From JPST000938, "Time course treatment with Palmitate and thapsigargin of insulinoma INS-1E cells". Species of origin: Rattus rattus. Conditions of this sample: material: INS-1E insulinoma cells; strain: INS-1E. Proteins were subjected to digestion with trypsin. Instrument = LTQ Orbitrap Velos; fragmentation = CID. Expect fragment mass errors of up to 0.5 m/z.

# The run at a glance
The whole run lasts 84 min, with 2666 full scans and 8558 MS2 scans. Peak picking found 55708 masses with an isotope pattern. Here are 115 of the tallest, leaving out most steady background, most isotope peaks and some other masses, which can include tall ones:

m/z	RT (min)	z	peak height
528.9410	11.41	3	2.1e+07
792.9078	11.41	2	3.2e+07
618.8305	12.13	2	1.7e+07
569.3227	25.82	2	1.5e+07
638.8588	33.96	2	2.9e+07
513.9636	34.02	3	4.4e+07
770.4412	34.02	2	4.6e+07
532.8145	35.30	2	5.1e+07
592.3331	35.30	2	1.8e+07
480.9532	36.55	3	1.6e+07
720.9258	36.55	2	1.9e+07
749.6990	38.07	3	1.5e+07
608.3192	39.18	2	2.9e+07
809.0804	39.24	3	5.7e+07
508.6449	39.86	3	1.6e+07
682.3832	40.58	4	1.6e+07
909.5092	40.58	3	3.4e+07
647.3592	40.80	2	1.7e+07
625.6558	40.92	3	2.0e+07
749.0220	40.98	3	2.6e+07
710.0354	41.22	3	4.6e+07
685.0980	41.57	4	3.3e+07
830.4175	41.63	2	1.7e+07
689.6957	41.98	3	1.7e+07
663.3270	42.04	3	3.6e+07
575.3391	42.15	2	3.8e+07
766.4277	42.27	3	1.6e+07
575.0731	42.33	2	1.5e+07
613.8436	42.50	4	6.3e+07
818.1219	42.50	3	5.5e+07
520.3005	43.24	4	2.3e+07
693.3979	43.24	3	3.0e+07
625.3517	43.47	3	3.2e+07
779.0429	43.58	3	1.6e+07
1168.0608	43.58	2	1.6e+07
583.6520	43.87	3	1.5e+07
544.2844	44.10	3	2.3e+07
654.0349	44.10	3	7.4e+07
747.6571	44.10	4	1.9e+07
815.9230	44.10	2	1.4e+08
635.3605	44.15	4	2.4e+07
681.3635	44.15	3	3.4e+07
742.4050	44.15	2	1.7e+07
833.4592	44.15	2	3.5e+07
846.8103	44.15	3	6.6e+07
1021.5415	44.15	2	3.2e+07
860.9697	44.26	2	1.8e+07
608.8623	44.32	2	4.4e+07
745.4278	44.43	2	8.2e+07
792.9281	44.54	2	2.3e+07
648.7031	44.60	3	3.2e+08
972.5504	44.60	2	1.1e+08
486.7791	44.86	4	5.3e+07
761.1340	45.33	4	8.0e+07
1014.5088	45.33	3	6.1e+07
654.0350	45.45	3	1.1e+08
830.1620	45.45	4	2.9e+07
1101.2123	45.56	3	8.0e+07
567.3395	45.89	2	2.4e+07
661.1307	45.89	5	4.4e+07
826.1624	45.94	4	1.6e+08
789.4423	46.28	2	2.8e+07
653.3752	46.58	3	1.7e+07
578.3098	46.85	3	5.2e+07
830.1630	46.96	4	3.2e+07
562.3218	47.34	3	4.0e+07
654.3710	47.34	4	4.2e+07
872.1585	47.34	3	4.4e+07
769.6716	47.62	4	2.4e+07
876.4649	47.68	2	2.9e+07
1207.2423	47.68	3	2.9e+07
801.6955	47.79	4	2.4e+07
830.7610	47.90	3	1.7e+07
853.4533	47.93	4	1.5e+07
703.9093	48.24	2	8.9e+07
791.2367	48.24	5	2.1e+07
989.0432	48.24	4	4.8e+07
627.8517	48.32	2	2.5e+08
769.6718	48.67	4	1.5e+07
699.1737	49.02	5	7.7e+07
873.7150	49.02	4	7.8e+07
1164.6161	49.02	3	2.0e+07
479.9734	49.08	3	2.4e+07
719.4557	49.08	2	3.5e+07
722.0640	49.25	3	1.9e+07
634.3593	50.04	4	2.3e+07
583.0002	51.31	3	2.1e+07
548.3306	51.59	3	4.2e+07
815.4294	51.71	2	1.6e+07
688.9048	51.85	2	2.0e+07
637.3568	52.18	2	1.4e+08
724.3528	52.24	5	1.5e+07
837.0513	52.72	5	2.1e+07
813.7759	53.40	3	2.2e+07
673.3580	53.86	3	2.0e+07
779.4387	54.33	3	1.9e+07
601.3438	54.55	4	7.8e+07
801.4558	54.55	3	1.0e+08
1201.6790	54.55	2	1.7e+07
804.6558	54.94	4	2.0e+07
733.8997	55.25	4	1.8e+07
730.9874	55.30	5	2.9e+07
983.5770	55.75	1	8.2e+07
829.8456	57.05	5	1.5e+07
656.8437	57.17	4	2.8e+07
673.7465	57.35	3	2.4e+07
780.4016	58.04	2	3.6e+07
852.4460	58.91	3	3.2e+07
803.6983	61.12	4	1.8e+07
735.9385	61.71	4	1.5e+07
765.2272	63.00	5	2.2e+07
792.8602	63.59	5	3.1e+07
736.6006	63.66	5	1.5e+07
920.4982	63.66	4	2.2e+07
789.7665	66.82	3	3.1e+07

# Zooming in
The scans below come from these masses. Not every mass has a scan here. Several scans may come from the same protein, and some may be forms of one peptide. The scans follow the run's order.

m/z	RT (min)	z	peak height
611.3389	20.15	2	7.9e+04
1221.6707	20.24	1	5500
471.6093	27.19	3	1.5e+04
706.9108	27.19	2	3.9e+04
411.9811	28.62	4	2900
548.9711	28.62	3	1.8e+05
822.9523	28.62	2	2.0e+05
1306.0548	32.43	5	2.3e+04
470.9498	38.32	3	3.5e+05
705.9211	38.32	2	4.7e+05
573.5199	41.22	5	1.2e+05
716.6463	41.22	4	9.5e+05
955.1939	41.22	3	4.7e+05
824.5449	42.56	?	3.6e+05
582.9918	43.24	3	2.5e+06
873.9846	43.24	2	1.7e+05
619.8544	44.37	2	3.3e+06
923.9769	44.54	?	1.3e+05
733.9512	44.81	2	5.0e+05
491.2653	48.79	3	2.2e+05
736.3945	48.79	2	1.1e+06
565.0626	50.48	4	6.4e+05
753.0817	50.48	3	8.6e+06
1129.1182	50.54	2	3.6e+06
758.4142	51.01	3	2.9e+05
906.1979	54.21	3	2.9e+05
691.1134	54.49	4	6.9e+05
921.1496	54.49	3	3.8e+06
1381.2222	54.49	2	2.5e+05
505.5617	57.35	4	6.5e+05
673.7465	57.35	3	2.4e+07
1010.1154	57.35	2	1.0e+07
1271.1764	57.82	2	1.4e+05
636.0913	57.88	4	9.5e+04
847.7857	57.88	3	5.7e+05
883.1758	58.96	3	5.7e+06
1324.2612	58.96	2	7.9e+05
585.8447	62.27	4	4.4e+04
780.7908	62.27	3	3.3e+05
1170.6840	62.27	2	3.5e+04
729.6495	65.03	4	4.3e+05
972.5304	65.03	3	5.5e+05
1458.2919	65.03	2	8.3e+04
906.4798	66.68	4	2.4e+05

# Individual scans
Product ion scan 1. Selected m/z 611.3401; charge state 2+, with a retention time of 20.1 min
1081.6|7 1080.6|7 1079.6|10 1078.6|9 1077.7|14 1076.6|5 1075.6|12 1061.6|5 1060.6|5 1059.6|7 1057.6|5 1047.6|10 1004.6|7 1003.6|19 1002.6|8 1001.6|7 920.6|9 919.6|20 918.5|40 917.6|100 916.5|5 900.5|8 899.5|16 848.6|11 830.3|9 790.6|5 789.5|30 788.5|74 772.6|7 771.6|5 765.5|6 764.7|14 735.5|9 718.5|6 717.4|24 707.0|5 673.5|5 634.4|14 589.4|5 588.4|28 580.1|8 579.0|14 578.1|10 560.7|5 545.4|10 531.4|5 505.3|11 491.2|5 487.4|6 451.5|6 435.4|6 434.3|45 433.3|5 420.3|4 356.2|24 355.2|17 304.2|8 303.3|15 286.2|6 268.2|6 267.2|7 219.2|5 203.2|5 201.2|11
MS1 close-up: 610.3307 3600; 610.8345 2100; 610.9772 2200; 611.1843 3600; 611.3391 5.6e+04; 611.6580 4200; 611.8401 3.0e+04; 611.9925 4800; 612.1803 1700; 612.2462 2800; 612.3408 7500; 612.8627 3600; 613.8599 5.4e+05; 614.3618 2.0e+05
Interpreted peaks: 788.5 [y7]; 434.3 [b1]; 789.5 [y7 isotope]; 588.4 [y5]; 717.4 [y6]; 356.2 [y3-H2O]; 919.6 [b6]; 303.3 [y2]; 634.4 [b3]; 505.3 [b2]; 848.6 [b5]; 1047.6 [b7]; 735.5 [b4]; 920.6 [b6 isotope]; 435.4 [b1 isotope]; 286.2 [y2-NH3]; 718.5 [y6 isotope]; 589.4 [y5 isotope]
Best hit: [iTRAQ8plex]-EAETLAQR 0.99
From: Myosin heavy chain 14 (Myh14, A0A8I6A9A3, Rattus norvegicus)

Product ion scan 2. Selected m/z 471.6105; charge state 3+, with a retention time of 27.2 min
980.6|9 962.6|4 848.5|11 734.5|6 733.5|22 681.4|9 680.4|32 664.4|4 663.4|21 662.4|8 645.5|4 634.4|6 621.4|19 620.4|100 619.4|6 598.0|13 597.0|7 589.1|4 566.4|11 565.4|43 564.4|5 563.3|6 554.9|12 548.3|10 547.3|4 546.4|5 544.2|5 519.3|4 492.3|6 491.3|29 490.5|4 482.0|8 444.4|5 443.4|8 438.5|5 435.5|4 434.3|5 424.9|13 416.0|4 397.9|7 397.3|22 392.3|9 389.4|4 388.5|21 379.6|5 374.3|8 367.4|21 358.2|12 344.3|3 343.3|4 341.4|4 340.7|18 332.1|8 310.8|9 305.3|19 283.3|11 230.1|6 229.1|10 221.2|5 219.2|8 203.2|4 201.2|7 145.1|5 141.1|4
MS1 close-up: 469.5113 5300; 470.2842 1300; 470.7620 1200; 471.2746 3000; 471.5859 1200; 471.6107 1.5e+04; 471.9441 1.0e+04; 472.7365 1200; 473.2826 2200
Interpreted peaks: 620.4 [b3]; 565.4 [y2]; 680.4 [y3]; 491.3 [b2]; 733.5 [b4]; 397.3 [y4++]; 663.4 [y3-NH3]; 367.4 [b4++]; 621.4 [b3 isotope]; 340.7 [y3++]; 424.9 [b5++]; 358.2 [b4-H2O++]; 283.3 [y2++]; 566.4 [y2 isotope]; 848.5 [b5]; 548.3 [y2-NH3]; 310.8 [b3++]; 392.3 [b1]; 681.4 [y3 isotope]; 482.0 [b6++]; 662.4 [y3-H2O]; 734.5 [b4 isotope]; 492.3 [b2 isotope]; 434.3 [y1-NH3]; 664.4 [y3-NH3 isotope]; 962.6 [b6]
Best hit: [iTRAQ8plex]-SVEIDNK[iTRAQ8plex] 0.99
From: ATP-dependent zinc metalloprotease YME1L1 (Yme1l1, Q925S8, Rattus norvegicus)

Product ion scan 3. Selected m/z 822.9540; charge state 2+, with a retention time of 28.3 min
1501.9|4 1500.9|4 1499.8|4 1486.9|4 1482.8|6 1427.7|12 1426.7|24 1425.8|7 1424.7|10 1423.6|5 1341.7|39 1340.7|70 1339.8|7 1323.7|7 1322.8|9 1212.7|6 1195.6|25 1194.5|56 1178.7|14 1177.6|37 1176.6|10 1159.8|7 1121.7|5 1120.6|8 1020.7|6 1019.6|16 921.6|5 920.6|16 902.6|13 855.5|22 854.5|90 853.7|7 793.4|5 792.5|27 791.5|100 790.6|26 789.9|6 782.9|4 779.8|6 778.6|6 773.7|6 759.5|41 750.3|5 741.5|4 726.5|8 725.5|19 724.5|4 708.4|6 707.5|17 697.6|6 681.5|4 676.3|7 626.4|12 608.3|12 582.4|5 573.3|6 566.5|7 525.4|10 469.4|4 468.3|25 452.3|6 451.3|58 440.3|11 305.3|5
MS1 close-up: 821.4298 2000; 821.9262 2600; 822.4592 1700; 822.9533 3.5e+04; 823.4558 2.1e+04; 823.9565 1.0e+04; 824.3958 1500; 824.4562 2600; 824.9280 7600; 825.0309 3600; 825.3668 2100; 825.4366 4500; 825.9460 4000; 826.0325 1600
Interpreted peaks: 791.5 [y4]; 854.5 [b5]; 451.3 [y1]; 1194.5 [b8]; 1177.6 [y8]; 792.5 [y4 isotope]; 1195.6 [b8 isotope]; 468.3 [b1]; 855.5 [b5 isotope]; 725.5 [b4]; 707.5 [b4-H2O]; 1019.6 [y6]; 920.6 [y5]; 1178.7 [y8 isotope]; 902.6 [y5-H2O]; 608.3 [b3-H2O]; 626.4 [b3]; 440.3 [a1]; 525.4 [b2]; 1176.6 [b8-H2O]; 1120.6 [y7]; 726.5 [b4 isotope]; 1159.8 [y8-H2O]; 566.5 [y2]; 708.4 [b4-H2O isotope]; 1020.7 [y6 isotope]; 697.6 [a4]; 452.3 [y1 isotope]; 1121.7 [y7 isotope]; 921.6 [y5 isotope]; 469.4 [b1 isotope]
Best hit: [iTRAQ8plex]-YGTVEPQDK[iTRAQ8plex] 0.99
From: Vacuolar protein sorting-associated protein 18 homolog (Vps18, F7F0E9, Rattus norvegicus)

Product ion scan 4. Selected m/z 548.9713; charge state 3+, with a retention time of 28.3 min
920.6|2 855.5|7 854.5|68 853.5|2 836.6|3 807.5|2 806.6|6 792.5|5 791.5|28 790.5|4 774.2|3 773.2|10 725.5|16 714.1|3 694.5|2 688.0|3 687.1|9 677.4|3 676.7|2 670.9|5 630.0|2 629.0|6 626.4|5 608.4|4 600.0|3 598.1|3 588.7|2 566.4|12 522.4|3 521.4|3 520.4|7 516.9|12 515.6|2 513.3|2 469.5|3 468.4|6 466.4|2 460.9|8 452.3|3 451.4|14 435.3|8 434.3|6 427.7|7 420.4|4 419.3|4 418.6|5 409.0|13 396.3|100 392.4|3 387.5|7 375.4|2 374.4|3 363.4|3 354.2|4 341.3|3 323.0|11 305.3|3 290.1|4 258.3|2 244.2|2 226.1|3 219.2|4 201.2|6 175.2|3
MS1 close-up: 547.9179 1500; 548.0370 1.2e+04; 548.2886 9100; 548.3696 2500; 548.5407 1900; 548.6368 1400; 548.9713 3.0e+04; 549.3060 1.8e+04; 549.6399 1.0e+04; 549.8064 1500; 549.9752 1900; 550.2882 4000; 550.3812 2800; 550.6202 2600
Same neutral mass as scan 3, in a different charge state and at about the same time. The peaks in common include scan 3's b1, b3, b4, b5, y1, y2, y4 and y5.
Interpreted peaks: 396.3 [y4++]; 854.5 [b5]; 791.5 [y4]; 725.5 [b4]; 451.4 [y1]; 566.4 [y2]; 460.9 [y5++]; 855.5 [b5 isotope]; 468.4 [b1]; 792.5 [y4 isotope]; 626.4 [b3]; 608.4 [b3-H2O]; 452.3 [y1 isotope]; 677.4 [y3-NH3]; 469.5 [b1 isotope]; 920.6 [y5]; 694.5 [y3]
Best hit: [iTRAQ8plex]-YGTVEPQDK[iTRAQ8plex] 0.99
From: Vacuolar protein sorting-associated protein 18 homolog (Vps18, F7F0E9, Rattus norvegicus)

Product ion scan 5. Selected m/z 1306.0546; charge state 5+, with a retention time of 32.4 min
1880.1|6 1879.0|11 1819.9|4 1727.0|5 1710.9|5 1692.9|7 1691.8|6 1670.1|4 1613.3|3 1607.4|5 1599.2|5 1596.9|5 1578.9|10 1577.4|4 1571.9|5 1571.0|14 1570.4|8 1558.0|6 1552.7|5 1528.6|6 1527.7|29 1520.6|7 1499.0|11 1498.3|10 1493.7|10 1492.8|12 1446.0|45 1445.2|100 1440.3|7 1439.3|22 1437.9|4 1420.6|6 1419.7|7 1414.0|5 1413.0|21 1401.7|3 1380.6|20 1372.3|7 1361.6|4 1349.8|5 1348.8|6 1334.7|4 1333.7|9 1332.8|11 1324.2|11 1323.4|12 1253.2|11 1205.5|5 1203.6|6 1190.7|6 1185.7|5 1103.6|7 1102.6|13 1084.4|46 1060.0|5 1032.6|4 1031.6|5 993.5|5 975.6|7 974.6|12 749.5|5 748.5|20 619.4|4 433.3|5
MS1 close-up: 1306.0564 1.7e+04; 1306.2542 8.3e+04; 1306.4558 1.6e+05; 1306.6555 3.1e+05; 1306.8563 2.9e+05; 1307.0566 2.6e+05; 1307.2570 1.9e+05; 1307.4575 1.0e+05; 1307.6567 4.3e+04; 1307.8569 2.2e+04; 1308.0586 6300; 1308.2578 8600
Interpreted peaks: no ion series assigned
Best hit: unidentified

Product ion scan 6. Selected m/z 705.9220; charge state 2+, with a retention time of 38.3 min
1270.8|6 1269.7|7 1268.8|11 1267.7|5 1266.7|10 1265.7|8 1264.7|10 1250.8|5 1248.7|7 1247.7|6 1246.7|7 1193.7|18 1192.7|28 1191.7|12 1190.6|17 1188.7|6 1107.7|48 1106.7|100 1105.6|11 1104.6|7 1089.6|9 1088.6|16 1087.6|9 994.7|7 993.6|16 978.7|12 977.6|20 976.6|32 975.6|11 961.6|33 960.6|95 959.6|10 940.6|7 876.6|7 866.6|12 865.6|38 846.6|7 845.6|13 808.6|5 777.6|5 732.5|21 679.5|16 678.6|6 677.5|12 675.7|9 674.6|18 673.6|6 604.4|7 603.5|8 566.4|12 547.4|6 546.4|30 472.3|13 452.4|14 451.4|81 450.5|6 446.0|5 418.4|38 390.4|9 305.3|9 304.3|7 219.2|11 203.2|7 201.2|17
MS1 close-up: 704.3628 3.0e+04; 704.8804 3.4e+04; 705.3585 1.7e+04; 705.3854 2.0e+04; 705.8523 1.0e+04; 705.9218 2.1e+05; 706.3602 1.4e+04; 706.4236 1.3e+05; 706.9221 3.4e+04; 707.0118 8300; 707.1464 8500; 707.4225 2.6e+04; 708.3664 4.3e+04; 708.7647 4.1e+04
Interpreted peaks: 960.6 [b6]; 451.4 [y1]; 418.4 [b1]; 865.6 [y5]; 961.6 [b6 isotope]; 976.6 [y6-NH3]; 546.4 [b2]; 732.5 [b4]; 977.6 [y6-NH3 isotope]; 993.6 [y6]; 679.5 [y3]; 452.4 [y1 isotope]; 845.6 [b5]; 566.4 [y2]; 866.6 [y5 isotope]; 975.6 [y6-H2O]; 390.4 [a1]; 603.5 [b3]; 994.7 [y6 isotope]; 846.6 [b5 isotope]; 547.4 [b2 isotope]; 808.6 [y4]
Best hit: [iTRAQ8plex]-LQGELDK[iTRAQ8plex] 0.98
From: Hyaluronan-mediated motility receptor (Hmmr, P97779, Rattus norvegicus)

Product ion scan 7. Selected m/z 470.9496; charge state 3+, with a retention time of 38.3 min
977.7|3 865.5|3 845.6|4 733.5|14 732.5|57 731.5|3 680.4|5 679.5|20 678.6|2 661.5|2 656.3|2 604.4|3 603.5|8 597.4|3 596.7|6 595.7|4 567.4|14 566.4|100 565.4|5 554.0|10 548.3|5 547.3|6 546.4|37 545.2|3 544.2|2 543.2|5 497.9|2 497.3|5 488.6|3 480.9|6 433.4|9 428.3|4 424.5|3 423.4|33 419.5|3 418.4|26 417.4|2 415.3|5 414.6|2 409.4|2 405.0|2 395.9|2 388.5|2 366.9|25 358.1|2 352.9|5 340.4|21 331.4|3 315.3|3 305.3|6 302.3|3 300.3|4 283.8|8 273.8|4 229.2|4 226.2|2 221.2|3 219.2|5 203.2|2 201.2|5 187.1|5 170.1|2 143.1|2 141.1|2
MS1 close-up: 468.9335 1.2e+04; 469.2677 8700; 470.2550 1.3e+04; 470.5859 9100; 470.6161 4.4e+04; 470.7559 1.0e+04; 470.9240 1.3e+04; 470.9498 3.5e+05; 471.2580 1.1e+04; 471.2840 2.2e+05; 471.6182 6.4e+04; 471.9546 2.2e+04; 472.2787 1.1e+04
Same neutral mass as scan 6, at another charge and at about the same time. The peaks in common include that scan's b1, b2, b3, b4, b5, y2, y3 and y5.
Interpreted peaks: 566.4 [y2]; 732.5 [b4]; 546.4 [b2]; 423.4 [b5++]; 418.4 [b1]; 366.9 [b4++]; 340.4 [y3++]; 679.5 [y3]; 567.4 [y2 isotope]; 733.5 [b4 isotope]; 433.4 [y5++ or y1-H2O]; 603.5 [b3]; 547.3 [b2 isotope]; 480.9 [b6++]; 497.3 [y6++]; 680.4 [y3 isotope]; 845.6 [b5]; 865.5 [y5]; 419.5 [b1 isotope]; 604.4 [b3 isotope]; 661.5 [y3-H2O]
Best hit: [iTRAQ8plex]-LQGELDK[iTRAQ8plex] 0.99
From: Hyaluronan-mediated motility receptor (Hmmr, P97779, Rattus norvegicus)

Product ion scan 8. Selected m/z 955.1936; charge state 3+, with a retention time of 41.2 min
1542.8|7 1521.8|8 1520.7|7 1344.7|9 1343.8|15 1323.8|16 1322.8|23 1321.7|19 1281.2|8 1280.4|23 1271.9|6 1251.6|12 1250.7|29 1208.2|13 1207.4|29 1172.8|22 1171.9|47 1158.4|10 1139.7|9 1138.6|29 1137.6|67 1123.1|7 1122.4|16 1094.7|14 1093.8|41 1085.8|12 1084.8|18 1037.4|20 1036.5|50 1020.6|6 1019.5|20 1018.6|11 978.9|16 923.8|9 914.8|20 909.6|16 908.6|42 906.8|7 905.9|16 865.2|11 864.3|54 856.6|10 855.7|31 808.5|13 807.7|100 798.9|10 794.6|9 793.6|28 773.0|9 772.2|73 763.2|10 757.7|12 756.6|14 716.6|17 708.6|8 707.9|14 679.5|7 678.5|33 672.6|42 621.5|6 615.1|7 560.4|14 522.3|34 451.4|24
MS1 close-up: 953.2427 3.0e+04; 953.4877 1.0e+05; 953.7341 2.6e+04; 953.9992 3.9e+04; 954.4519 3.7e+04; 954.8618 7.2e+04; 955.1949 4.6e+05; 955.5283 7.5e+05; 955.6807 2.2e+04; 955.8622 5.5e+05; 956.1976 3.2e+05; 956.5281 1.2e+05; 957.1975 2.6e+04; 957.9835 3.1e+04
Interpreted peaks: 807.7 [b13++]; 772.2 [b12++]; 1137.6 [y8]; 864.3 [b14++]; 1036.5 [y7 or b17++]; 1171.9 [b20++]; 672.6 [b10++]; 908.6 [y6]; 1093.8 [b18++]; 522.3 [y2]; 678.5 [y4]; 855.7 [b5]; 1138.6 [y8 isotope]; 1207.4 [b21++]; 1250.7 [y9]; 793.6 [y5]; 451.4 [y1]; 914.8 [b15++]; 1019.5 [y7-NH3]; 1321.7 [y10]; 1084.8 [b7 or b18-H2O++]; 716.6 [y11-H2O++]; 909.6 [y6 isotope]; 978.9 [b16++]; 1122.4 [b19++]; 1343.8 [b10]; 756.6 [b4]; 707.9 [b11++]; 560.4 [b2]; 1251.6 [y9 isotope]; 1018.6 [y7-H2O]; 856.6 [b5 isotope]; 763.2 [b12-H2O++]; 794.6 [y5 isotope]; 1344.7 [b10 isotope]; 1521.8 [y12 isotope]; 1542.8 [b12]; 1520.7 [y12]; 679.5 [y4 isotope]; 615.1 [b9++]; 621.5 [y3]; 1020.6 [y7-NH3 isotope]
Best hit: [iTRAQ8plex]-RVPVVTQGSDAQALTQDDGVAK[iTRAQ8plex] 0.99
From: Complement C3 (C3, P01026, Rattus norvegicus)

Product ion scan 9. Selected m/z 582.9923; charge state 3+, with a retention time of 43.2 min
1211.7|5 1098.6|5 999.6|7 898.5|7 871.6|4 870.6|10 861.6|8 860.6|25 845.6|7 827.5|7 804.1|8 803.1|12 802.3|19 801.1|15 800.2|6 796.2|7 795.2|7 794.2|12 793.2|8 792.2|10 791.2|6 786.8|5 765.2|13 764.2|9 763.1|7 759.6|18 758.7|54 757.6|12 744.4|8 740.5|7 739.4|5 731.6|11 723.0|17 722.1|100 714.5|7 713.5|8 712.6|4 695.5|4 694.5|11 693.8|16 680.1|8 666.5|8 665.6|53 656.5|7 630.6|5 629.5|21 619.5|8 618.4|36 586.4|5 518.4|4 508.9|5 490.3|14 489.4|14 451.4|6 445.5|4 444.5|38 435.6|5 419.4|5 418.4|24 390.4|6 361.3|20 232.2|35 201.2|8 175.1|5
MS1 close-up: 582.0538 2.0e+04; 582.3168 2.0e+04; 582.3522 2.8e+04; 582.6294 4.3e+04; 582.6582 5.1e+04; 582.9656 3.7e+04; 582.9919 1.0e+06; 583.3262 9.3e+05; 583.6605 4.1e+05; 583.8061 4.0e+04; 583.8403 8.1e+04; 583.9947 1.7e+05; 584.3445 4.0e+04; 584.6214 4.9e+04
Interpreted peaks: 758.7 [b10++]; 665.6 [y11++]; 444.5 [y7++]; 618.4 [b3]; 232.2 [y2]; 860.6 [b5]; 418.4 [b1]; 629.5 [b8++]; 361.3 [y3]; 693.8 [b9++]; 489.4 [b2]; 490.3 [y4]; 731.6 [b4]; 861.6 [b5 isotope]; 619.5 [b3 isotope]; 713.5 [b4-H2O]; 656.5 [y11-H2O++]; 390.4 [a1]; 419.4 [b1 isotope]; 175.1 [y1]; 508.9 [y8++]
Best hit: [iTRAQ8plex]-IAELEIQREEGR 0.99
From: Ecotropic viral integration site 5-like (Evi5l, A0A0G2K1A4, Rattus norvegicus)

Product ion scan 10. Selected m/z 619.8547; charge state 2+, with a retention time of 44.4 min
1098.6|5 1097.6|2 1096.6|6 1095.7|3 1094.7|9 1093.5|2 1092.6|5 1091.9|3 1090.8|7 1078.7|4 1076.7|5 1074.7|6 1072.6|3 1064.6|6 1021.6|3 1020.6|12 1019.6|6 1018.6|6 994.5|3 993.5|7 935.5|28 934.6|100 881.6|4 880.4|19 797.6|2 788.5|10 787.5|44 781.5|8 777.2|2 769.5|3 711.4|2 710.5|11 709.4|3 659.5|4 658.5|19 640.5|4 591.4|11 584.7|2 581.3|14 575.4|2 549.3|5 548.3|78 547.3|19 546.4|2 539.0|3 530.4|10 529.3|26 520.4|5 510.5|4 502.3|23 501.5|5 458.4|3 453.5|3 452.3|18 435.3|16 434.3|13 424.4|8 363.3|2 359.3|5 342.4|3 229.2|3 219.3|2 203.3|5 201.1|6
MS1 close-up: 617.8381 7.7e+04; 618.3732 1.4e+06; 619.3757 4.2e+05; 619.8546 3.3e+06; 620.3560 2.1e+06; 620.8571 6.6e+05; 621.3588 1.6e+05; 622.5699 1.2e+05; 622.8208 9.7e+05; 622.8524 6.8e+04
Interpreted peaks: 787.5 [y7]; 529.3 [y5]; 658.5 [y6]; 880.4 [b5]; 452.3 [b1]; 581.3 [b2]; 710.5 [b3]; 530.4 [y5 isotope]; 788.5 [y7 isotope]; 424.4 [a1]; 781.5 [b4]; 993.5 [b6]; 1064.6 [b7]; 359.3 [y3]; 659.5 [y6 isotope]; 640.5 [y6-H2O]; 769.5 [y7-H2O]; 458.4 [y4]; 229.2 [y2-NH3]; 453.5 [b1 isotope]; 994.5 [b6 isotope]; 711.4 [b3 isotope]
Best hit: [iTRAQ8plex]-FEEAVIAR 0.99
From: Trafficking protein particle complex subunit 5 (Trappc5, B0BNE3, Rattus norvegicus)

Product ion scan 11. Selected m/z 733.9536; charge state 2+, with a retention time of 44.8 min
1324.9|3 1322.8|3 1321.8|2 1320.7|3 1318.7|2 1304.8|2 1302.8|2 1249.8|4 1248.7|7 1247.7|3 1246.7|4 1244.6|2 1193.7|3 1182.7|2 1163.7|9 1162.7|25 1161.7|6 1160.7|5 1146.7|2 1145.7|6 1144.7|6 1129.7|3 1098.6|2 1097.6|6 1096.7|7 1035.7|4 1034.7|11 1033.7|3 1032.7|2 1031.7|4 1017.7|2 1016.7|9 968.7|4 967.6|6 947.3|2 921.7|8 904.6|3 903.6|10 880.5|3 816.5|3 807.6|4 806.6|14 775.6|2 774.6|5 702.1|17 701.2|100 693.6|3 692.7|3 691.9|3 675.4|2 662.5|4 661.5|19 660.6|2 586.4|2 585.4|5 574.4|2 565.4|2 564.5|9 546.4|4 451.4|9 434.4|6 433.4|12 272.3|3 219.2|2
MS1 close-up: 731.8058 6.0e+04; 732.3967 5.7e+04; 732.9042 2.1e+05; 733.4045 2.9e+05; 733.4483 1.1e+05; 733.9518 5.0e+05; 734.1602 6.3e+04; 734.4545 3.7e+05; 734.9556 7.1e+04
Interpreted peaks: 661.5 [b3]; 806.6 [y4]; 433.4 [b1]; 1034.7 [y6]; 903.6 [b5]; 451.4 [y1]; 564.5 [y2]; 1016.7 [b6]; 921.7 [y5]; 774.6 [b4]; 546.4 [b2]; 1035.7 [y6 isotope]; 807.6 [y4 isotope]; 662.5 [b3 isotope]; 693.6 [y3]; 675.4 [y3-H2O]; 565.4 [y2 isotope]; 775.6 [b4 isotope]
Best hit: [iTRAQ8plex]-QLDIELK[iTRAQ8plex] 0.40 or [iTRAQ8plex]-QLDLELK[iTRAQ8plex] 0.40 or [iTRAQ8plex]-LQDLELK[iTRAQ8plex] 0.15
From: Ankyrin repeat and FYVE domain containing 1 (Ankfy1, A0A8I5Y6Q8, Rattus norvegicus)

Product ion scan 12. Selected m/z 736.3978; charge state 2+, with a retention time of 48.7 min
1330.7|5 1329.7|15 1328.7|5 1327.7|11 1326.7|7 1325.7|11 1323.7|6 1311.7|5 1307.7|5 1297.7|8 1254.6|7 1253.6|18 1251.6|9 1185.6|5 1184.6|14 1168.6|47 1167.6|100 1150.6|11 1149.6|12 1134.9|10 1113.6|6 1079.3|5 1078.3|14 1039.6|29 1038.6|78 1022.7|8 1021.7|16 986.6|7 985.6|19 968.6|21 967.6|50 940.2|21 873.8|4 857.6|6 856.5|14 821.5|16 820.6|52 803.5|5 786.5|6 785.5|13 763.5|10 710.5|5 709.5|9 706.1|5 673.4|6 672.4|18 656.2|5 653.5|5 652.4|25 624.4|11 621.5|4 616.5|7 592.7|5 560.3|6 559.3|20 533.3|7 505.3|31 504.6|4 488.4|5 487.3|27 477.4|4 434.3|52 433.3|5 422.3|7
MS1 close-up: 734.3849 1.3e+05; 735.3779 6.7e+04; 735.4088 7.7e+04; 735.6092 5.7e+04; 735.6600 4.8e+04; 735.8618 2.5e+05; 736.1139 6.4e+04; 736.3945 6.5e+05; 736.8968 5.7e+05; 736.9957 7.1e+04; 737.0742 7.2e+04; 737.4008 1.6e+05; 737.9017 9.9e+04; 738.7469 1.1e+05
Interpreted peaks: 1167.6 [b8-NH3]; 1038.6 [y9]; 820.6 [y7]; 434.3 [b1]; 967.6 [y8]; 1168.6 [b8-NH3 isotope]; 505.3 [b2]; 1039.6 [y9 isotope]; 487.3 [b2-H2O or y4]; 652.4 [b3]; 968.6 [y8 isotope]; 985.6 [b6]; 821.5 [y7 isotope]; 1184.6 [b8]; 856.5 [b5]; 624.4 [a3]; 763.5 [y6]; 709.5 [b4]; 1297.7 [b9]; 986.6 [b6 isotope]; 616.5 [y5]; 1113.6 [b7]; 857.6 [b5 isotope]; 1185.6 [b8 isotope]; 653.5 [b3 isotope]; 803.5 [y7-NH3]; 710.5 [b4 isotope]; 477.4 [a2]
Best hit: [iTRAQ8plex]-EAFGFEQAIR 0.99
From: [histone H3]-trimethyl-L-lysine(4) demethylase (Kdm5a, A0A096MJZ8, Rattus norvegicus)

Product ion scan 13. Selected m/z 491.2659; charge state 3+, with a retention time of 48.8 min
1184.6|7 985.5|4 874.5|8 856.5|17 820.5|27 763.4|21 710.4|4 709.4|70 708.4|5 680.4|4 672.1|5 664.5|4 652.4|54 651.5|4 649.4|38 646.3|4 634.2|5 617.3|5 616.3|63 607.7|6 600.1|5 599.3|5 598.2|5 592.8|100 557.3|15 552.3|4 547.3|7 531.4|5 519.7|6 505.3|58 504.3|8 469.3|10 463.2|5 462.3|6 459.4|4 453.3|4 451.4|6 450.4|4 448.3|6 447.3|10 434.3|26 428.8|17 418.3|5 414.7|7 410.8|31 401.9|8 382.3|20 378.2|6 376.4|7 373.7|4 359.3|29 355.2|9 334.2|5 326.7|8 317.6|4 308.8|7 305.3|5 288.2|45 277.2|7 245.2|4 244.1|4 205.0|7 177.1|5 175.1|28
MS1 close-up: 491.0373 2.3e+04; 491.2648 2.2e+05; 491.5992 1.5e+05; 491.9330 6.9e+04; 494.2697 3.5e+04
The same neutral mass as scan 12, in a different charge state and at about the same time. The peaks in common include scan 12's b3, b4, b5, b6, b8, y5, y6 and y7.
Interpreted peaks: 592.8 [b8++]; 709.4 [b4]; 616.3 [y5]; 505.3 [b2]; 652.4 [b3]; 288.2 [y2]; 649.4 [b9++]; 410.8 [y7++]; 359.3 [y3]; 175.1 [y1]; 820.5 [y7]; 434.3 [b1]; 763.4 [y6]; 382.3 [y6++]; 428.8 [b5++]; 856.5 [b5]; 557.3 [b7++]; 469.3 [y4-H2O]; 355.2 [b4++]; 308.8 [y5++]; 1184.6 [b8]; 617.3 [y5 isotope]; 710.4 [b4 isotope]; 985.5 [b6]
Best hit: [iTRAQ8plex]-EAFGFEQAIR 0.99
From: [histone H3]-trimethyl-L-lysine(4) demethylase (Kdm5a, A0A096MJZ8, Rattus norvegicus)

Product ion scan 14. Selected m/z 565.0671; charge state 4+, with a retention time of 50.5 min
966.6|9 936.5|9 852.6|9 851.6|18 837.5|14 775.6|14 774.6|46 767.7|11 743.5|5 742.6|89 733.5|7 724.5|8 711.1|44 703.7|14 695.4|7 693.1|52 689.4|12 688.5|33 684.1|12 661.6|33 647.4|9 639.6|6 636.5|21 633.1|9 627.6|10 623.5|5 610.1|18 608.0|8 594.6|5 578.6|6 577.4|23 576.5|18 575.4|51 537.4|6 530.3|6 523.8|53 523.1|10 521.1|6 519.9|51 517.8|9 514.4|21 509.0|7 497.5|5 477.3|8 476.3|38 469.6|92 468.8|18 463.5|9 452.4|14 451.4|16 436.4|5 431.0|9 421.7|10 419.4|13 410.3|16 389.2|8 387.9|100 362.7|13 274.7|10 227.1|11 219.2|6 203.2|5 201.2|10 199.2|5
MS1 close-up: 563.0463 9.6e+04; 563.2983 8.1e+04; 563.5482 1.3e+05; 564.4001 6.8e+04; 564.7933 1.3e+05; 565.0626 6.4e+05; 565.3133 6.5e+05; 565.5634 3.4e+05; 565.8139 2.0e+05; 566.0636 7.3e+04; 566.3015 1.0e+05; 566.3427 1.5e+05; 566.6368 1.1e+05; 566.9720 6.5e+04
Interpreted peaks: 387.9 [y4++]; 742.6 [b11++]; 693.1 [b10++]; 774.6 [y4]; 711.1 [y10++]; 661.6 [y9++]; 636.5 [b9++]; 451.4 [y1]; 775.6 [y4 isotope]; 837.5 [b5]; 684.1 [b10-H2O++]; 767.7 [y11++]; 627.6 [b9-H2O++]; 633.1 [y8++]; 936.5 [b6]; 724.5 [b4]; 733.5 [b11-H2O++]; 530.3 [y2-H2O]; 623.5 [b3]; 497.5 [b7++]
Best hit: [iTRAQ8plex]-GM[Oxidation]NTLVGYDLVPEPK[iTRAQ8plex] 0.90
From: Cytochrome c oxidase subunit 5A, mitochondrial (Cox5a, P11240, Rattus norvegicus)

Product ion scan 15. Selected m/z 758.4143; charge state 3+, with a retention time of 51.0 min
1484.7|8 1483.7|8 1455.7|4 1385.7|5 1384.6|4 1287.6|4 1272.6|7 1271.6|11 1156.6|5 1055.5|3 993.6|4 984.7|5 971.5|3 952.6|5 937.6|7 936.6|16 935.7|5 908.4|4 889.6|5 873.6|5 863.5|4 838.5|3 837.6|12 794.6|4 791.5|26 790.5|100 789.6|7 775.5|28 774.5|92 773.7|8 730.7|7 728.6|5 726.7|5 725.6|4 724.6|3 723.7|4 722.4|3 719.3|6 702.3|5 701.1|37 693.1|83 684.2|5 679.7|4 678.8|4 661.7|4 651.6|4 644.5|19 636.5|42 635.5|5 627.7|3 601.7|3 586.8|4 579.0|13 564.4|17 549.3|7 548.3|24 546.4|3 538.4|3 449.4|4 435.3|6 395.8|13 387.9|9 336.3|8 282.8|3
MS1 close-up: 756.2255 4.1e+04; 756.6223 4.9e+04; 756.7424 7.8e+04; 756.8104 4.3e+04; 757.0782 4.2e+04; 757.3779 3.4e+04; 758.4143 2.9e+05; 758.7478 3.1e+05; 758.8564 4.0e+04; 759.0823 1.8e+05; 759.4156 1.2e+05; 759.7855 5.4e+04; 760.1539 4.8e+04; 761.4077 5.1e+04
Compared with scan 14, the neutral mass is about 15.98 Da heavier. Recurring here: scan 14's b5, b6, b9++ and b10++. Moved by the same mass, divided by the ion's charge: that scan's y4 to 790.5, y4++ to 395.8.
Interpreted peaks: 790.5 [y4]; 693.1 [b10++]; 636.5 [b9++]; 791.5 [y4 isotope]; 548.3 [y2]; 936.6 [b6]; 579.0 [b8++]; 395.8 [y4++]; 837.6 [b5]; 1271.6 [b9]; 1483.7 [b11]; 1484.7 [b11 isotope]; 1272.6 [b9 isotope]; 549.3 [y2 isotope]; 937.6 [b6 isotope]; 889.6 [y5]; 1156.6 [b8]; 863.5 [b13++]; 1384.6 [b10]; 993.6 [b7]; 838.5 [b5 isotope]
Best hit: [iTRAQ8plex]-GM[Oxidation]NTLVGYDLVP[Oxidation]EPK[iTRAQ8plex] 0.70 or [iTRAQ8plex]-GM[Oxidation]NTLVGYDLVPEP[Oxidation]K[iTRAQ8plex] 0.20
Same sequence; the site is what is uncertain.
From: Cytochrome c oxidase subunit 5A, mitochondrial (Cox5a, P11240, Rattus norvegicus)

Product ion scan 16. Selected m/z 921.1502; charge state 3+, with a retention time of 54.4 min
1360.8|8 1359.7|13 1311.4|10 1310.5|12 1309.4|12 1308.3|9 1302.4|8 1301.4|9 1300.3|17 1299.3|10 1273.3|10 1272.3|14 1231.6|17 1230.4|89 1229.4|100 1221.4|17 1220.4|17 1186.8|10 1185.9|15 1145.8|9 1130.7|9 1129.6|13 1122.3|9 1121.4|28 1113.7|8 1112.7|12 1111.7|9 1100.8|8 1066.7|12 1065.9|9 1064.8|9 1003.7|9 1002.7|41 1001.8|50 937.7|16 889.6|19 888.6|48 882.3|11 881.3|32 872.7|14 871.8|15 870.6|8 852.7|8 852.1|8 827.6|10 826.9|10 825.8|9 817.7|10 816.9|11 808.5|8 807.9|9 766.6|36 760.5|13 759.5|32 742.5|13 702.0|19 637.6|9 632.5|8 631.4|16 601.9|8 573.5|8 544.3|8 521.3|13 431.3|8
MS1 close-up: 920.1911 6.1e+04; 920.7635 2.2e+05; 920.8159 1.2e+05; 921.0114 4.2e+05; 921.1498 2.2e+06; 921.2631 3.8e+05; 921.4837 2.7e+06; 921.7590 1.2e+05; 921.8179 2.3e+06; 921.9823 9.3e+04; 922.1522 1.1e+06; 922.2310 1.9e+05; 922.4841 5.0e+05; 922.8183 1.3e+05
Interpreted peaks: 1001.8 [y9 or b14++]; 888.6 [y8]; 766.6 [b10++]; 759.5 [y7]; 881.3 [b12++]; 1121.4 [y19++]; 702.0 [b9++]; 889.6 [y8 isotope]; 631.4 [y6]; 937.7 [b13++]; 1185.9 [y20++]; 521.3 [b2]; 742.5 [y7-NH3]; 1359.7 [y12]; 760.5 [y7 isotope]; 1129.6 [y10]; 637.6 [b8++]; 1064.8 [y18++]; 1130.7 [y10 isotope]; 1145.8 [b7]; 544.3 [y5]; 1360.8 [y12 isotope]; 1100.8 [b16-H2O++]; 431.3 [y4]; 573.5 [b7++]; 632.5 [y6 isotope]; 870.6 [y8-H2O]
Best hit: [iTRAQ8plex]-SELNRLQQEETQLEQSIQAGR 0.99
From: Epidermal growth factor receptor substrate 15-like 1 (Eps15l1, A0A8I6A726, Rattus norvegicus)

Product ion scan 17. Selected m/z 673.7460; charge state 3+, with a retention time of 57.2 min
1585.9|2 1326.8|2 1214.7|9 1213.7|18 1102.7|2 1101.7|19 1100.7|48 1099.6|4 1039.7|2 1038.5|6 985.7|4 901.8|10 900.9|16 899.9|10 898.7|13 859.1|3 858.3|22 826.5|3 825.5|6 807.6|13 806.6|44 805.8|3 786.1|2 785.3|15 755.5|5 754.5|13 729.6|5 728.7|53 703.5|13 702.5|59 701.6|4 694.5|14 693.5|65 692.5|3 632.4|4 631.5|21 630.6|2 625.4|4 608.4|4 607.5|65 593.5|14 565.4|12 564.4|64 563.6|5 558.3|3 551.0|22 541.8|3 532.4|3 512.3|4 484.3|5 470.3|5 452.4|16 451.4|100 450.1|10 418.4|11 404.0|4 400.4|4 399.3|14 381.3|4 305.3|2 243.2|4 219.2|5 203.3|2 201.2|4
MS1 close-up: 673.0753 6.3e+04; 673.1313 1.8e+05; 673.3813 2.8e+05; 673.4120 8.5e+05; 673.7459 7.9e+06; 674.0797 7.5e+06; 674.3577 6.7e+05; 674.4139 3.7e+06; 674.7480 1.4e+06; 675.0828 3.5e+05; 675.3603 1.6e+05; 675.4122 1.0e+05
Interpreted peaks: 451.4 [y1]; 607.5 [b9++]; 693.5 [y3]; 564.4 [y2]; 702.5 [b4]; 728.7 [b11++]; 1100.7 [b8]; 806.6 [y4]; 551.0 [b8++]; 631.5 [b3]; 1101.7 [b8 isotope]; 1213.7 [b9]; 452.4 [y1 isotope]; 785.3 [b12++]; 694.5 [y3 isotope]; 703.5 [b4 isotope]; 807.6 [y4 isotope]; 898.7 [b6]; 565.4 [y2 isotope]; 418.4 [b1]; 450.1 [b6++]; 1214.7 [b9 isotope]; 484.3 [b7-H2O++]; 632.4 [b3 isotope]; 404.0 [y4++]; 985.7 [b7]; 532.4 [b2]; 1326.8 [b10]
Best hit: [iTRAQ8plex]-LNVAPVSDIIEIK[iTRAQ8plex] 0.99
From: Electron transfer flavoprotein subunit alpha, mitochondrial (Etfa, P13803, Rattus norvegicus)

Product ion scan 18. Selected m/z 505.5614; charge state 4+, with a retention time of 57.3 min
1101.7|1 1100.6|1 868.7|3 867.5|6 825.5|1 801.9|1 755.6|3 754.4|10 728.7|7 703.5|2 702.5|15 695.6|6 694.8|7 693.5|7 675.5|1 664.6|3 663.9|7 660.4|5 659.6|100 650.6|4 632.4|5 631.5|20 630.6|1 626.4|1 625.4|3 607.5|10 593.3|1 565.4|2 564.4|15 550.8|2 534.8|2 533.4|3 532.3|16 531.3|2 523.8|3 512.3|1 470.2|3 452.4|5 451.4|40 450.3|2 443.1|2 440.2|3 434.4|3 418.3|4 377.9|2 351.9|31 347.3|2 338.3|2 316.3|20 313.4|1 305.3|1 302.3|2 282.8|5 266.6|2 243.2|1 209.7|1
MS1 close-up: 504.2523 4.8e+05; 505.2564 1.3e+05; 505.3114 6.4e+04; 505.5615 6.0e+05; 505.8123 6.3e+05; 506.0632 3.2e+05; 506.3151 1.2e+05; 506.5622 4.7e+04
Same neutral mass as scan 17, at another charge and at about the same time. The peaks in common include that scan's b2, b3, b4, b9++, b11++, y1, y2 and y3.
Interpreted peaks: 659.6 [y9++]; 451.4 [y1]; 351.9 [b4++]; 631.5 [b3]; 316.3 [b3++]; 532.3 [b2]; 702.5 [b4]; 564.4 [y2]; 607.5 [b9++]; 728.7 [b11++]; 694.8 [y10++]; 663.9 [b10++]; 693.5 [y3]; 282.8 [y2++]; 452.4 [y1 isotope]; 632.4 [b3 isotope]; 650.6 [y9-H2O++]; 418.3 [b1]; 434.4 [y1-NH3]; 533.4 [b2 isotope]; 347.3 [y3++]; 703.5 [b4 isotope]; 565.4 [y2 isotope]
Best hit: [iTRAQ8plex]-LNVAPVSDIIEIK[iTRAQ8plex] 0.99
From: Electron transfer flavoprotein subunit alpha, mitochondrial (Etfa, P13803, Rattus norvegicus)

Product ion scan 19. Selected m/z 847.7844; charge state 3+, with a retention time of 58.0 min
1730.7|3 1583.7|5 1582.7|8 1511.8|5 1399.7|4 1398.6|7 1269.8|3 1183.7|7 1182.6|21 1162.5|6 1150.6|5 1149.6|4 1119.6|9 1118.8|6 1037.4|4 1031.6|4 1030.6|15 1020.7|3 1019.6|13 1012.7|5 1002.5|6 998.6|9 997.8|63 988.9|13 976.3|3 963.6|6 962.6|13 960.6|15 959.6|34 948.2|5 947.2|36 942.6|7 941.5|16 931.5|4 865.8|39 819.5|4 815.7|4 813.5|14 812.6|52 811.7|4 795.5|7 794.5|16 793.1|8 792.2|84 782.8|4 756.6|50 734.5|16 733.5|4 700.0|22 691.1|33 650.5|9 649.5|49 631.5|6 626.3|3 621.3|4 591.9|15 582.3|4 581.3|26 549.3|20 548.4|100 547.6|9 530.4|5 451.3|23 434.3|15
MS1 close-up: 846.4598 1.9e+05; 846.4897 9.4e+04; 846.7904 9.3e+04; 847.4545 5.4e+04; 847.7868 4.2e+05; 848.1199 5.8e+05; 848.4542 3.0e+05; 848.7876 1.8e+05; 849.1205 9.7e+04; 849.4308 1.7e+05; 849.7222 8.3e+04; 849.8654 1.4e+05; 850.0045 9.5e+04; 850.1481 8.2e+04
Interpreted peaks: 548.4 [y2]; 792.2 [b12++]; 997.8 [b15++]; 812.6 [y4]; 756.6 [b11++]; 649.5 [y3]; 865.8 [b13++]; 947.2 [b14++]; 959.6 [y5]; 691.1 [b10-H2O++]; 581.3 [b2]; 451.3 [y1]; 700.0 [b10++]; 1182.6 [b8]; 549.3 [y2 isotope]; 794.5 [y4-H2O]; 941.5 [y5-H2O]; 434.3 [b1]; 1030.6 [y6]; 591.9 [b8++]; 960.6 [y5 isotope]; 813.5 [y4 isotope]; 962.6 [b6]; 1019.6 [b7]; 650.5 [y3 isotope]; 1582.7 [b12]; 1183.7 [b8 isotope]; 1398.6 [b10]; 631.5 [y3-H2O]; 963.6 [b6 isotope]; 1002.5 [b7-NH3]; 1012.7 [y6-H2O]; 530.4 [y2-H2O]; 1511.8 [b11]; 1583.7 [b12 isotope]; 1031.6 [y6 isotope]; 1399.7 [b10 isotope]; 582.3 [b2 isotope]; 1269.8 [b9]; 626.3 [b9-H2O++]; 1020.7 [b7 isotope]
Best hit: [iTRAQ8plex]-EFPGNLGYSELAFYTPK[iTRAQ8plex] 0.99
From: Vacuolar protein sorting-associated protein 18 homolog (Vps18, F7F0E9, Rattus norvegicus)

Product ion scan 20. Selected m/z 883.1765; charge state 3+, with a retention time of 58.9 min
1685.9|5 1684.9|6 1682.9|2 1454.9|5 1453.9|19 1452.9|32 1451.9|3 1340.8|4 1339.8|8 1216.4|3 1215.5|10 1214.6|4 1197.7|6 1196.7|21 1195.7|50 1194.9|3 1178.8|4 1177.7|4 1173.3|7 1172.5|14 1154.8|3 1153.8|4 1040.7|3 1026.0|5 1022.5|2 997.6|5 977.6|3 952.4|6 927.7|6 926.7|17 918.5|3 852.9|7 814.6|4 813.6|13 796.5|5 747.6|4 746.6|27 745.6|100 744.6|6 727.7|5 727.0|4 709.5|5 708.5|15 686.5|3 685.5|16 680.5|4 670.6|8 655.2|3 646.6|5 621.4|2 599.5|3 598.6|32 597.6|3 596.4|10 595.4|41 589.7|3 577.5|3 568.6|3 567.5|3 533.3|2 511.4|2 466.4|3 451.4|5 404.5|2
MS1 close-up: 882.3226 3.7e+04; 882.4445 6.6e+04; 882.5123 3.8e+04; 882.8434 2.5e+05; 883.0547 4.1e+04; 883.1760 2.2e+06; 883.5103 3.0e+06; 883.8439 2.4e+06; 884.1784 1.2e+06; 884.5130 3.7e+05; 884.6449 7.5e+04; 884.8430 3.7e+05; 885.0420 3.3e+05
Interpreted peaks: 745.6 [b4]; 1195.7 [y8]; 598.6 [y2 or y8++]; 1452.9 [b11]; 746.6 [b4 isotope]; 1196.7 [y8 isotope]; 1453.9 [b11 isotope]; 926.7 [y5]; 685.5 [y3]; 813.6 [y4]; 670.6 [b10++]; 1339.8 [b10]; 952.4 [y15++]; 927.7 [y5 isotope]; 646.6 [b3]; 451.4 [y1]; 796.5 [y4-NH3]; 997.6 [y6]; 814.6 [y4 isotope]; 727.0 [b11++]; 1153.8 [b8]; 1340.8 [b10 isotope]; 1178.8 [y8-NH3]; 1177.7 [y8-H2O]; 1040.7 [b7]; 1154.8 [b8 isotope]; 655.2 [y9++]; 686.5 [y3 isotope]; 404.5 [b1]; 533.3 [b2]
Best hit: [iTRAQ8plex]-VELVPPTLGEIPTAIQSM[Oxidation]K[iTRAQ8plex] 0.99
From: ATP synthase F(0) complex subunit g, mitochondrial (Atp5mg, Q6PDU7, Rattus norvegicus)

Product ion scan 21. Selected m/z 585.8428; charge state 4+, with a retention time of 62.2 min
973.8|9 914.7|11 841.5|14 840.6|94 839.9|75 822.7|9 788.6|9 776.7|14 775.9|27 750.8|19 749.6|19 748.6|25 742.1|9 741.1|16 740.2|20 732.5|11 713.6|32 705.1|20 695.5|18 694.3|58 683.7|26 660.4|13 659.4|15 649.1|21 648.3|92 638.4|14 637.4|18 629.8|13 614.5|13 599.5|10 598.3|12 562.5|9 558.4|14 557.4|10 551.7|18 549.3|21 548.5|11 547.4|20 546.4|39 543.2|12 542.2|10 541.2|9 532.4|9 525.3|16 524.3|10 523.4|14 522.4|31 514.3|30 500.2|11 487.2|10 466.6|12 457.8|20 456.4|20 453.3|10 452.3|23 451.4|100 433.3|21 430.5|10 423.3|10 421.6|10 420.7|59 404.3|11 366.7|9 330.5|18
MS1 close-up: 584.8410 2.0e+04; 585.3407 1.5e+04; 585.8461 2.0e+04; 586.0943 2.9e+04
Interpreted peaks: 451.4 [y1]; 840.6 [y4]; 648.3 [y9++]; 420.7 [y4++]; 694.3 [b11++]; 748.6 [y11++]; 452.3 [y1 isotope]; 433.3 [y1-H2O]; 705.1 [y10++]; 841.5 [y4 isotope]; 614.5 [y2]; 732.5 [b4]; 404.3 [b1]
Best hit: [iTRAQ8plex]-VTQVLSLGADVLPEYK[iTRAQ8plex] 0.99
From: Voltage-gated inwardly rectifying potassium channel KCNH2 (Kcnh2, O08962, Rattus norvegicus) (or a close relative)

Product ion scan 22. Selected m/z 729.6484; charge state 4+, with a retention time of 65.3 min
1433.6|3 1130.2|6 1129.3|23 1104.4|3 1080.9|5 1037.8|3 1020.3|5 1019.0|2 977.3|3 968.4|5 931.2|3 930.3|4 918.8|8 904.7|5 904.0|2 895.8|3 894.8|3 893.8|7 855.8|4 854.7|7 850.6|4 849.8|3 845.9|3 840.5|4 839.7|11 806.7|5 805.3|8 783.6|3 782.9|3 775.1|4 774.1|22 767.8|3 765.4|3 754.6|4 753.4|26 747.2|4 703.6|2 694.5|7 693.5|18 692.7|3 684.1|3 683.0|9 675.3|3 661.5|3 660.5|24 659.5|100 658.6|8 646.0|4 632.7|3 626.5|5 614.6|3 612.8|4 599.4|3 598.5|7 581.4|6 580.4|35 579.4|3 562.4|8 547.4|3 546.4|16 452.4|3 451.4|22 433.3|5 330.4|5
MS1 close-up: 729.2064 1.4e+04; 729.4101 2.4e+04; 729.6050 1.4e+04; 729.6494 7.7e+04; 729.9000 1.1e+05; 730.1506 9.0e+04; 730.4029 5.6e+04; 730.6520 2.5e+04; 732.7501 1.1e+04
Interpreted peaks: 659.5 [b3]; 580.4 [y2]; 660.5 [b3 isotope]; 1129.3 [y17++]; 451.4 [y1]; 693.5 [y3]; 546.4 [b2]; 562.4 [y2-H2O]; 694.5 [y3 isotope]; 581.4 [y2 isotope]; 806.7 [y4]; 930.3 [y13++]; 452.4 [y1 isotope]; 547.4 [b2 isotope]
Best hit: [iTRAQ8plex]-QIIPPGFC[Carbamidomethyl]TNTNDFLSLLEK[iTRAQ8plex] 0.99
From: Histone acetyltransferase type B catalytic subunit (Hat1, Q5M939, Rattus norvegicus)

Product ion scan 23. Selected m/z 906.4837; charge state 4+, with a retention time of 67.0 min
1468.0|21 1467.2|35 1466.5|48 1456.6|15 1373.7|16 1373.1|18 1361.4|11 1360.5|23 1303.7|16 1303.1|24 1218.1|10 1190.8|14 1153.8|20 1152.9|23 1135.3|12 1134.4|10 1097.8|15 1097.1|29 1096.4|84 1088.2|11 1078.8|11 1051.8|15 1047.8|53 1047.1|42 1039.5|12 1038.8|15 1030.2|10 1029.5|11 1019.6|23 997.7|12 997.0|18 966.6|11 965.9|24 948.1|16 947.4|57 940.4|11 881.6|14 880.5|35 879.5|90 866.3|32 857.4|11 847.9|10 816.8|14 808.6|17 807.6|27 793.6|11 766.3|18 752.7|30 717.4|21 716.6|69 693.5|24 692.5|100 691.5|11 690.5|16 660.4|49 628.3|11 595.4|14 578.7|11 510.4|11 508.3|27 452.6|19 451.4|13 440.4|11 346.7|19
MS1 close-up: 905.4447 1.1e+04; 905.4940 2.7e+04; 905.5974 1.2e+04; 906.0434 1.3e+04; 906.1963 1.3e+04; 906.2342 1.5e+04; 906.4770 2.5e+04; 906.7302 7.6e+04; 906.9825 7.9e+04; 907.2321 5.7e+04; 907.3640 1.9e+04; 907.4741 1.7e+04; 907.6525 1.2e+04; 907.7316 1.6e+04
Interpreted peaks: 692.5 [y4]; 879.5 [b5]; 1096.4 [b17++ or y17++]; 716.6 [b10++]; 947.4 [b14++]; 1466.5 [b23++]; 1047.1 [y16++]; 880.5 [b5 isotope]; 866.3 [y13++]; 752.7 [y11++]; 807.6 [y5]; 508.3 [y2]; 1303.1 [b20++]; 965.9 [y15++]; 693.5 [y4 isotope]; 1360.5 [b21++]; 1019.6 [y7]; 346.7 [y4++]; 997.0 [b15++]; 766.3 [b11++]; 1373.1 [y22++]; 808.6 [y5 isotope]; 1051.8 [b16-H2O++]; 595.4 [y3]; 1190.8 [b8]; 451.4 [y1]; 440.4 [b5++]; 510.4 [y7++]
Best hit: [Acetyl]-M[Oxidation]EGAK[iTRAQ8plex]PTLQLVYQAVQALYHDPDPSGK[iTRAQ8plex] 0.99
From: Transportin 3 (Tnpo3, D4AAM0, Rattus norvegicus)

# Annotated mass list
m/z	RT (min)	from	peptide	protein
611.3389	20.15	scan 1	[iTRAQ8plex]-EAETLAQR	Myh14
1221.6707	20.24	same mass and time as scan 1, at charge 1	[iTRAQ8plex]-EAETLAQR	Myh14
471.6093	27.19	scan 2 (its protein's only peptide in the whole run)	[iTRAQ8plex]-SVEIDNK[iTRAQ8plex]	Yme1l1 (rests on one peptide)
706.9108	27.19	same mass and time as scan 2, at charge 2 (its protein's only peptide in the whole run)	[iTRAQ8plex]-SVEIDNK[iTRAQ8plex]	Yme1l1 (rests on one peptide)
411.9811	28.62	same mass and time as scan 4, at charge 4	[iTRAQ8plex]-YGTVEPQDK[iTRAQ8plex]	Vps18
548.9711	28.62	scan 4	[iTRAQ8plex]-YGTVEPQDK[iTRAQ8plex]	Vps18
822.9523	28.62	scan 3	[iTRAQ8plex]-YGTVEPQDK[iTRAQ8plex]	Vps18
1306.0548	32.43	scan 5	unlabelled	-
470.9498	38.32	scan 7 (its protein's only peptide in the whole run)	[iTRAQ8plex]-LQGELDK[iTRAQ8plex]	Hmmr (rests on one peptide)
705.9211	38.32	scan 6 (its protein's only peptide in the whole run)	[iTRAQ8plex]-LQGELDK[iTRAQ8plex]	Hmmr (rests on one peptide)
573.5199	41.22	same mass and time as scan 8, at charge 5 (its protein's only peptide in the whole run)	[iTRAQ8plex]-RVPVVTQGSDAQALTQDDGVAK[iTRAQ8plex]	C3 (rests on one peptide)
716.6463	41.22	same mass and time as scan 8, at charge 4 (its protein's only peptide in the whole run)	[iTRAQ8plex]-RVPVVTQGSDAQALTQDDGVAK[iTRAQ8plex]	C3 (rests on one peptide)
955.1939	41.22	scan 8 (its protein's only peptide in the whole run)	[iTRAQ8plex]-RVPVVTQGSDAQALTQDDGVAK[iTRAQ8plex]	C3 (rests on one peptide)
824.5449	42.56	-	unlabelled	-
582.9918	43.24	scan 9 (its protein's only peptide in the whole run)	[iTRAQ8plex]-IAELEIQREEGR	Evi5l (rests on one peptide)
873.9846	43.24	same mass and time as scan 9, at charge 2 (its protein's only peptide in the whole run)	[iTRAQ8plex]-IAELEIQREEGR	Evi5l (rests on one peptide)
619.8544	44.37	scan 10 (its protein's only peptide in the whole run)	[iTRAQ8plex]-FEEAVIAR	Trappc5 (rests on one peptide)
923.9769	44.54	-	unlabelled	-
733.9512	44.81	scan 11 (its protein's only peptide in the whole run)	[iTRAQ8plex]-QLDIELK[iTRAQ8plex] (I or L uncertain)	Ankfy1 (rests on one peptide)
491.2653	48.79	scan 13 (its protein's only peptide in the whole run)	[iTRAQ8plex]-EAFGFEQAIR	Kdm5a (rests on one peptide)
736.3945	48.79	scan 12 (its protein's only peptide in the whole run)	[iTRAQ8plex]-EAFGFEQAIR	Kdm5a (rests on one peptide)
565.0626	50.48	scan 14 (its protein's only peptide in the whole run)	[iTRAQ8plex]-GM[Oxidation]NTLVGYDLVPEPK[iTRAQ8plex]	Cox5a (rests on one peptide)
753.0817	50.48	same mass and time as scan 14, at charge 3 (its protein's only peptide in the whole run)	[iTRAQ8plex]-GM[Oxidation]NTLVGYDLVPEPK[iTRAQ8plex]	Cox5a (rests on one peptide)
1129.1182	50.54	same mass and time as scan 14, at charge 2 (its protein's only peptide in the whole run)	[iTRAQ8plex]-GM[Oxidation]NTLVGYDLVPEPK[iTRAQ8plex]	Cox5a (rests on one peptide)
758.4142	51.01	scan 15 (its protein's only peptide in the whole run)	[iTRAQ8plex]-GM[Oxidation]NTLVGYDLVP[Oxidation]EPK[iTRAQ8plex] (site uncertain)	Cox5a (rests on one peptide)
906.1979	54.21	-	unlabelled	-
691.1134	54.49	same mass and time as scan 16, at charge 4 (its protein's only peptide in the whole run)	[iTRAQ8plex]-SELNRLQQEETQLEQSIQAGR	Eps15l1 (rests on one peptide)
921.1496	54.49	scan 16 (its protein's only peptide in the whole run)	[iTRAQ8plex]-SELNRLQQEETQLEQSIQAGR	Eps15l1 (rests on one peptide)
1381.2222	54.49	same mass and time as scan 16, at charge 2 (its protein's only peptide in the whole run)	[iTRAQ8plex]-SELNRLQQEETQLEQSIQAGR	Eps15l1 (rests on one peptide)
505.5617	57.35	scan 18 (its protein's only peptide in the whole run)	[iTRAQ8plex]-LNVAPVSDIIEIK[iTRAQ8plex]	Etfa (rests on one peptide)
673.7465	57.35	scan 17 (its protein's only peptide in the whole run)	[iTRAQ8plex]-LNVAPVSDIIEIK[iTRAQ8plex]	Etfa (rests on one peptide)
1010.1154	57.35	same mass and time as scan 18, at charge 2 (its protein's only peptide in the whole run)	[iTRAQ8plex]-LNVAPVSDIIEIK[iTRAQ8plex]	Etfa (rests on one peptide)
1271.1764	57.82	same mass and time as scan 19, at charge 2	[iTRAQ8plex]-EFPGNLGYSELAFYTPK[iTRAQ8plex]	Vps18
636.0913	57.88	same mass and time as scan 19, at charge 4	[iTRAQ8plex]-EFPGNLGYSELAFYTPK[iTRAQ8plex]	Vps18
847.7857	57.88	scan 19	[iTRAQ8plex]-EFPGNLGYSELAFYTPK[iTRAQ8plex]	Vps18
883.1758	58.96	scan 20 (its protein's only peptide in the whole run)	[iTRAQ8plex]-VELVPPTLGEIPTAIQSM[Oxidation]K[iTRAQ8plex]	Atp5mg (rests on one peptide)
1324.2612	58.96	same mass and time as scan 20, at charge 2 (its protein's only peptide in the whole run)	[iTRAQ8plex]-VELVPPTLGEIPTAIQSM[Oxidation]K[iTRAQ8plex]	Atp5mg (rests on one peptide)
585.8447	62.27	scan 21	[iTRAQ8plex]-VTQVLSLGADVLPEYK[iTRAQ8plex]	Kcnh2 (or a close relative)
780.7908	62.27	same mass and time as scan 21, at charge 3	[iTRAQ8plex]-VTQVLSLGADVLPEYK[iTRAQ8plex]	Kcnh2 (or a close relative)
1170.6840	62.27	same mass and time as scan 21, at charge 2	[iTRAQ8plex]-VTQVLSLGADVLPEYK[iTRAQ8plex]	Kcnh2 (or a close relative)
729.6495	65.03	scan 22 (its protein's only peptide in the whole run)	[iTRAQ8plex]-QIIPPGFC[Carbamidomethyl]TNTNDFLSLLEK[iTRAQ8plex]	Hat1 (rests on one peptide)
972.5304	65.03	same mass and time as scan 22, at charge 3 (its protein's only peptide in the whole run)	[iTRAQ8plex]-QIIPPGFC[Carbamidomethyl]TNTNDFLSLLEK[iTRAQ8plex]	Hat1 (rests on one peptide)
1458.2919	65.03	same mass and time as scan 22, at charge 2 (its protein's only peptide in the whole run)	[iTRAQ8plex]-QIIPPGFC[Carbamidomethyl]TNTNDFLSLLEK[iTRAQ8plex]	Hat1 (rests on one peptide)
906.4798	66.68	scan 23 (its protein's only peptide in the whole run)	[Acetyl]-M[Oxidation]EGAK[iTRAQ8plex]PTLQLVYQAVQALYHDPDPSGK[iTRAQ8plex]	Tnpo3 (rests on one peptide)

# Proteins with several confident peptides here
- Scans 3, 4 and 19: 2 peptides of Vacuolar protein sorting-associated protein 18 homolog (Vps18, F7F0E9, Rattus norvegicus). These scans cover residues 260-276 and 844-852 of its 973 residues.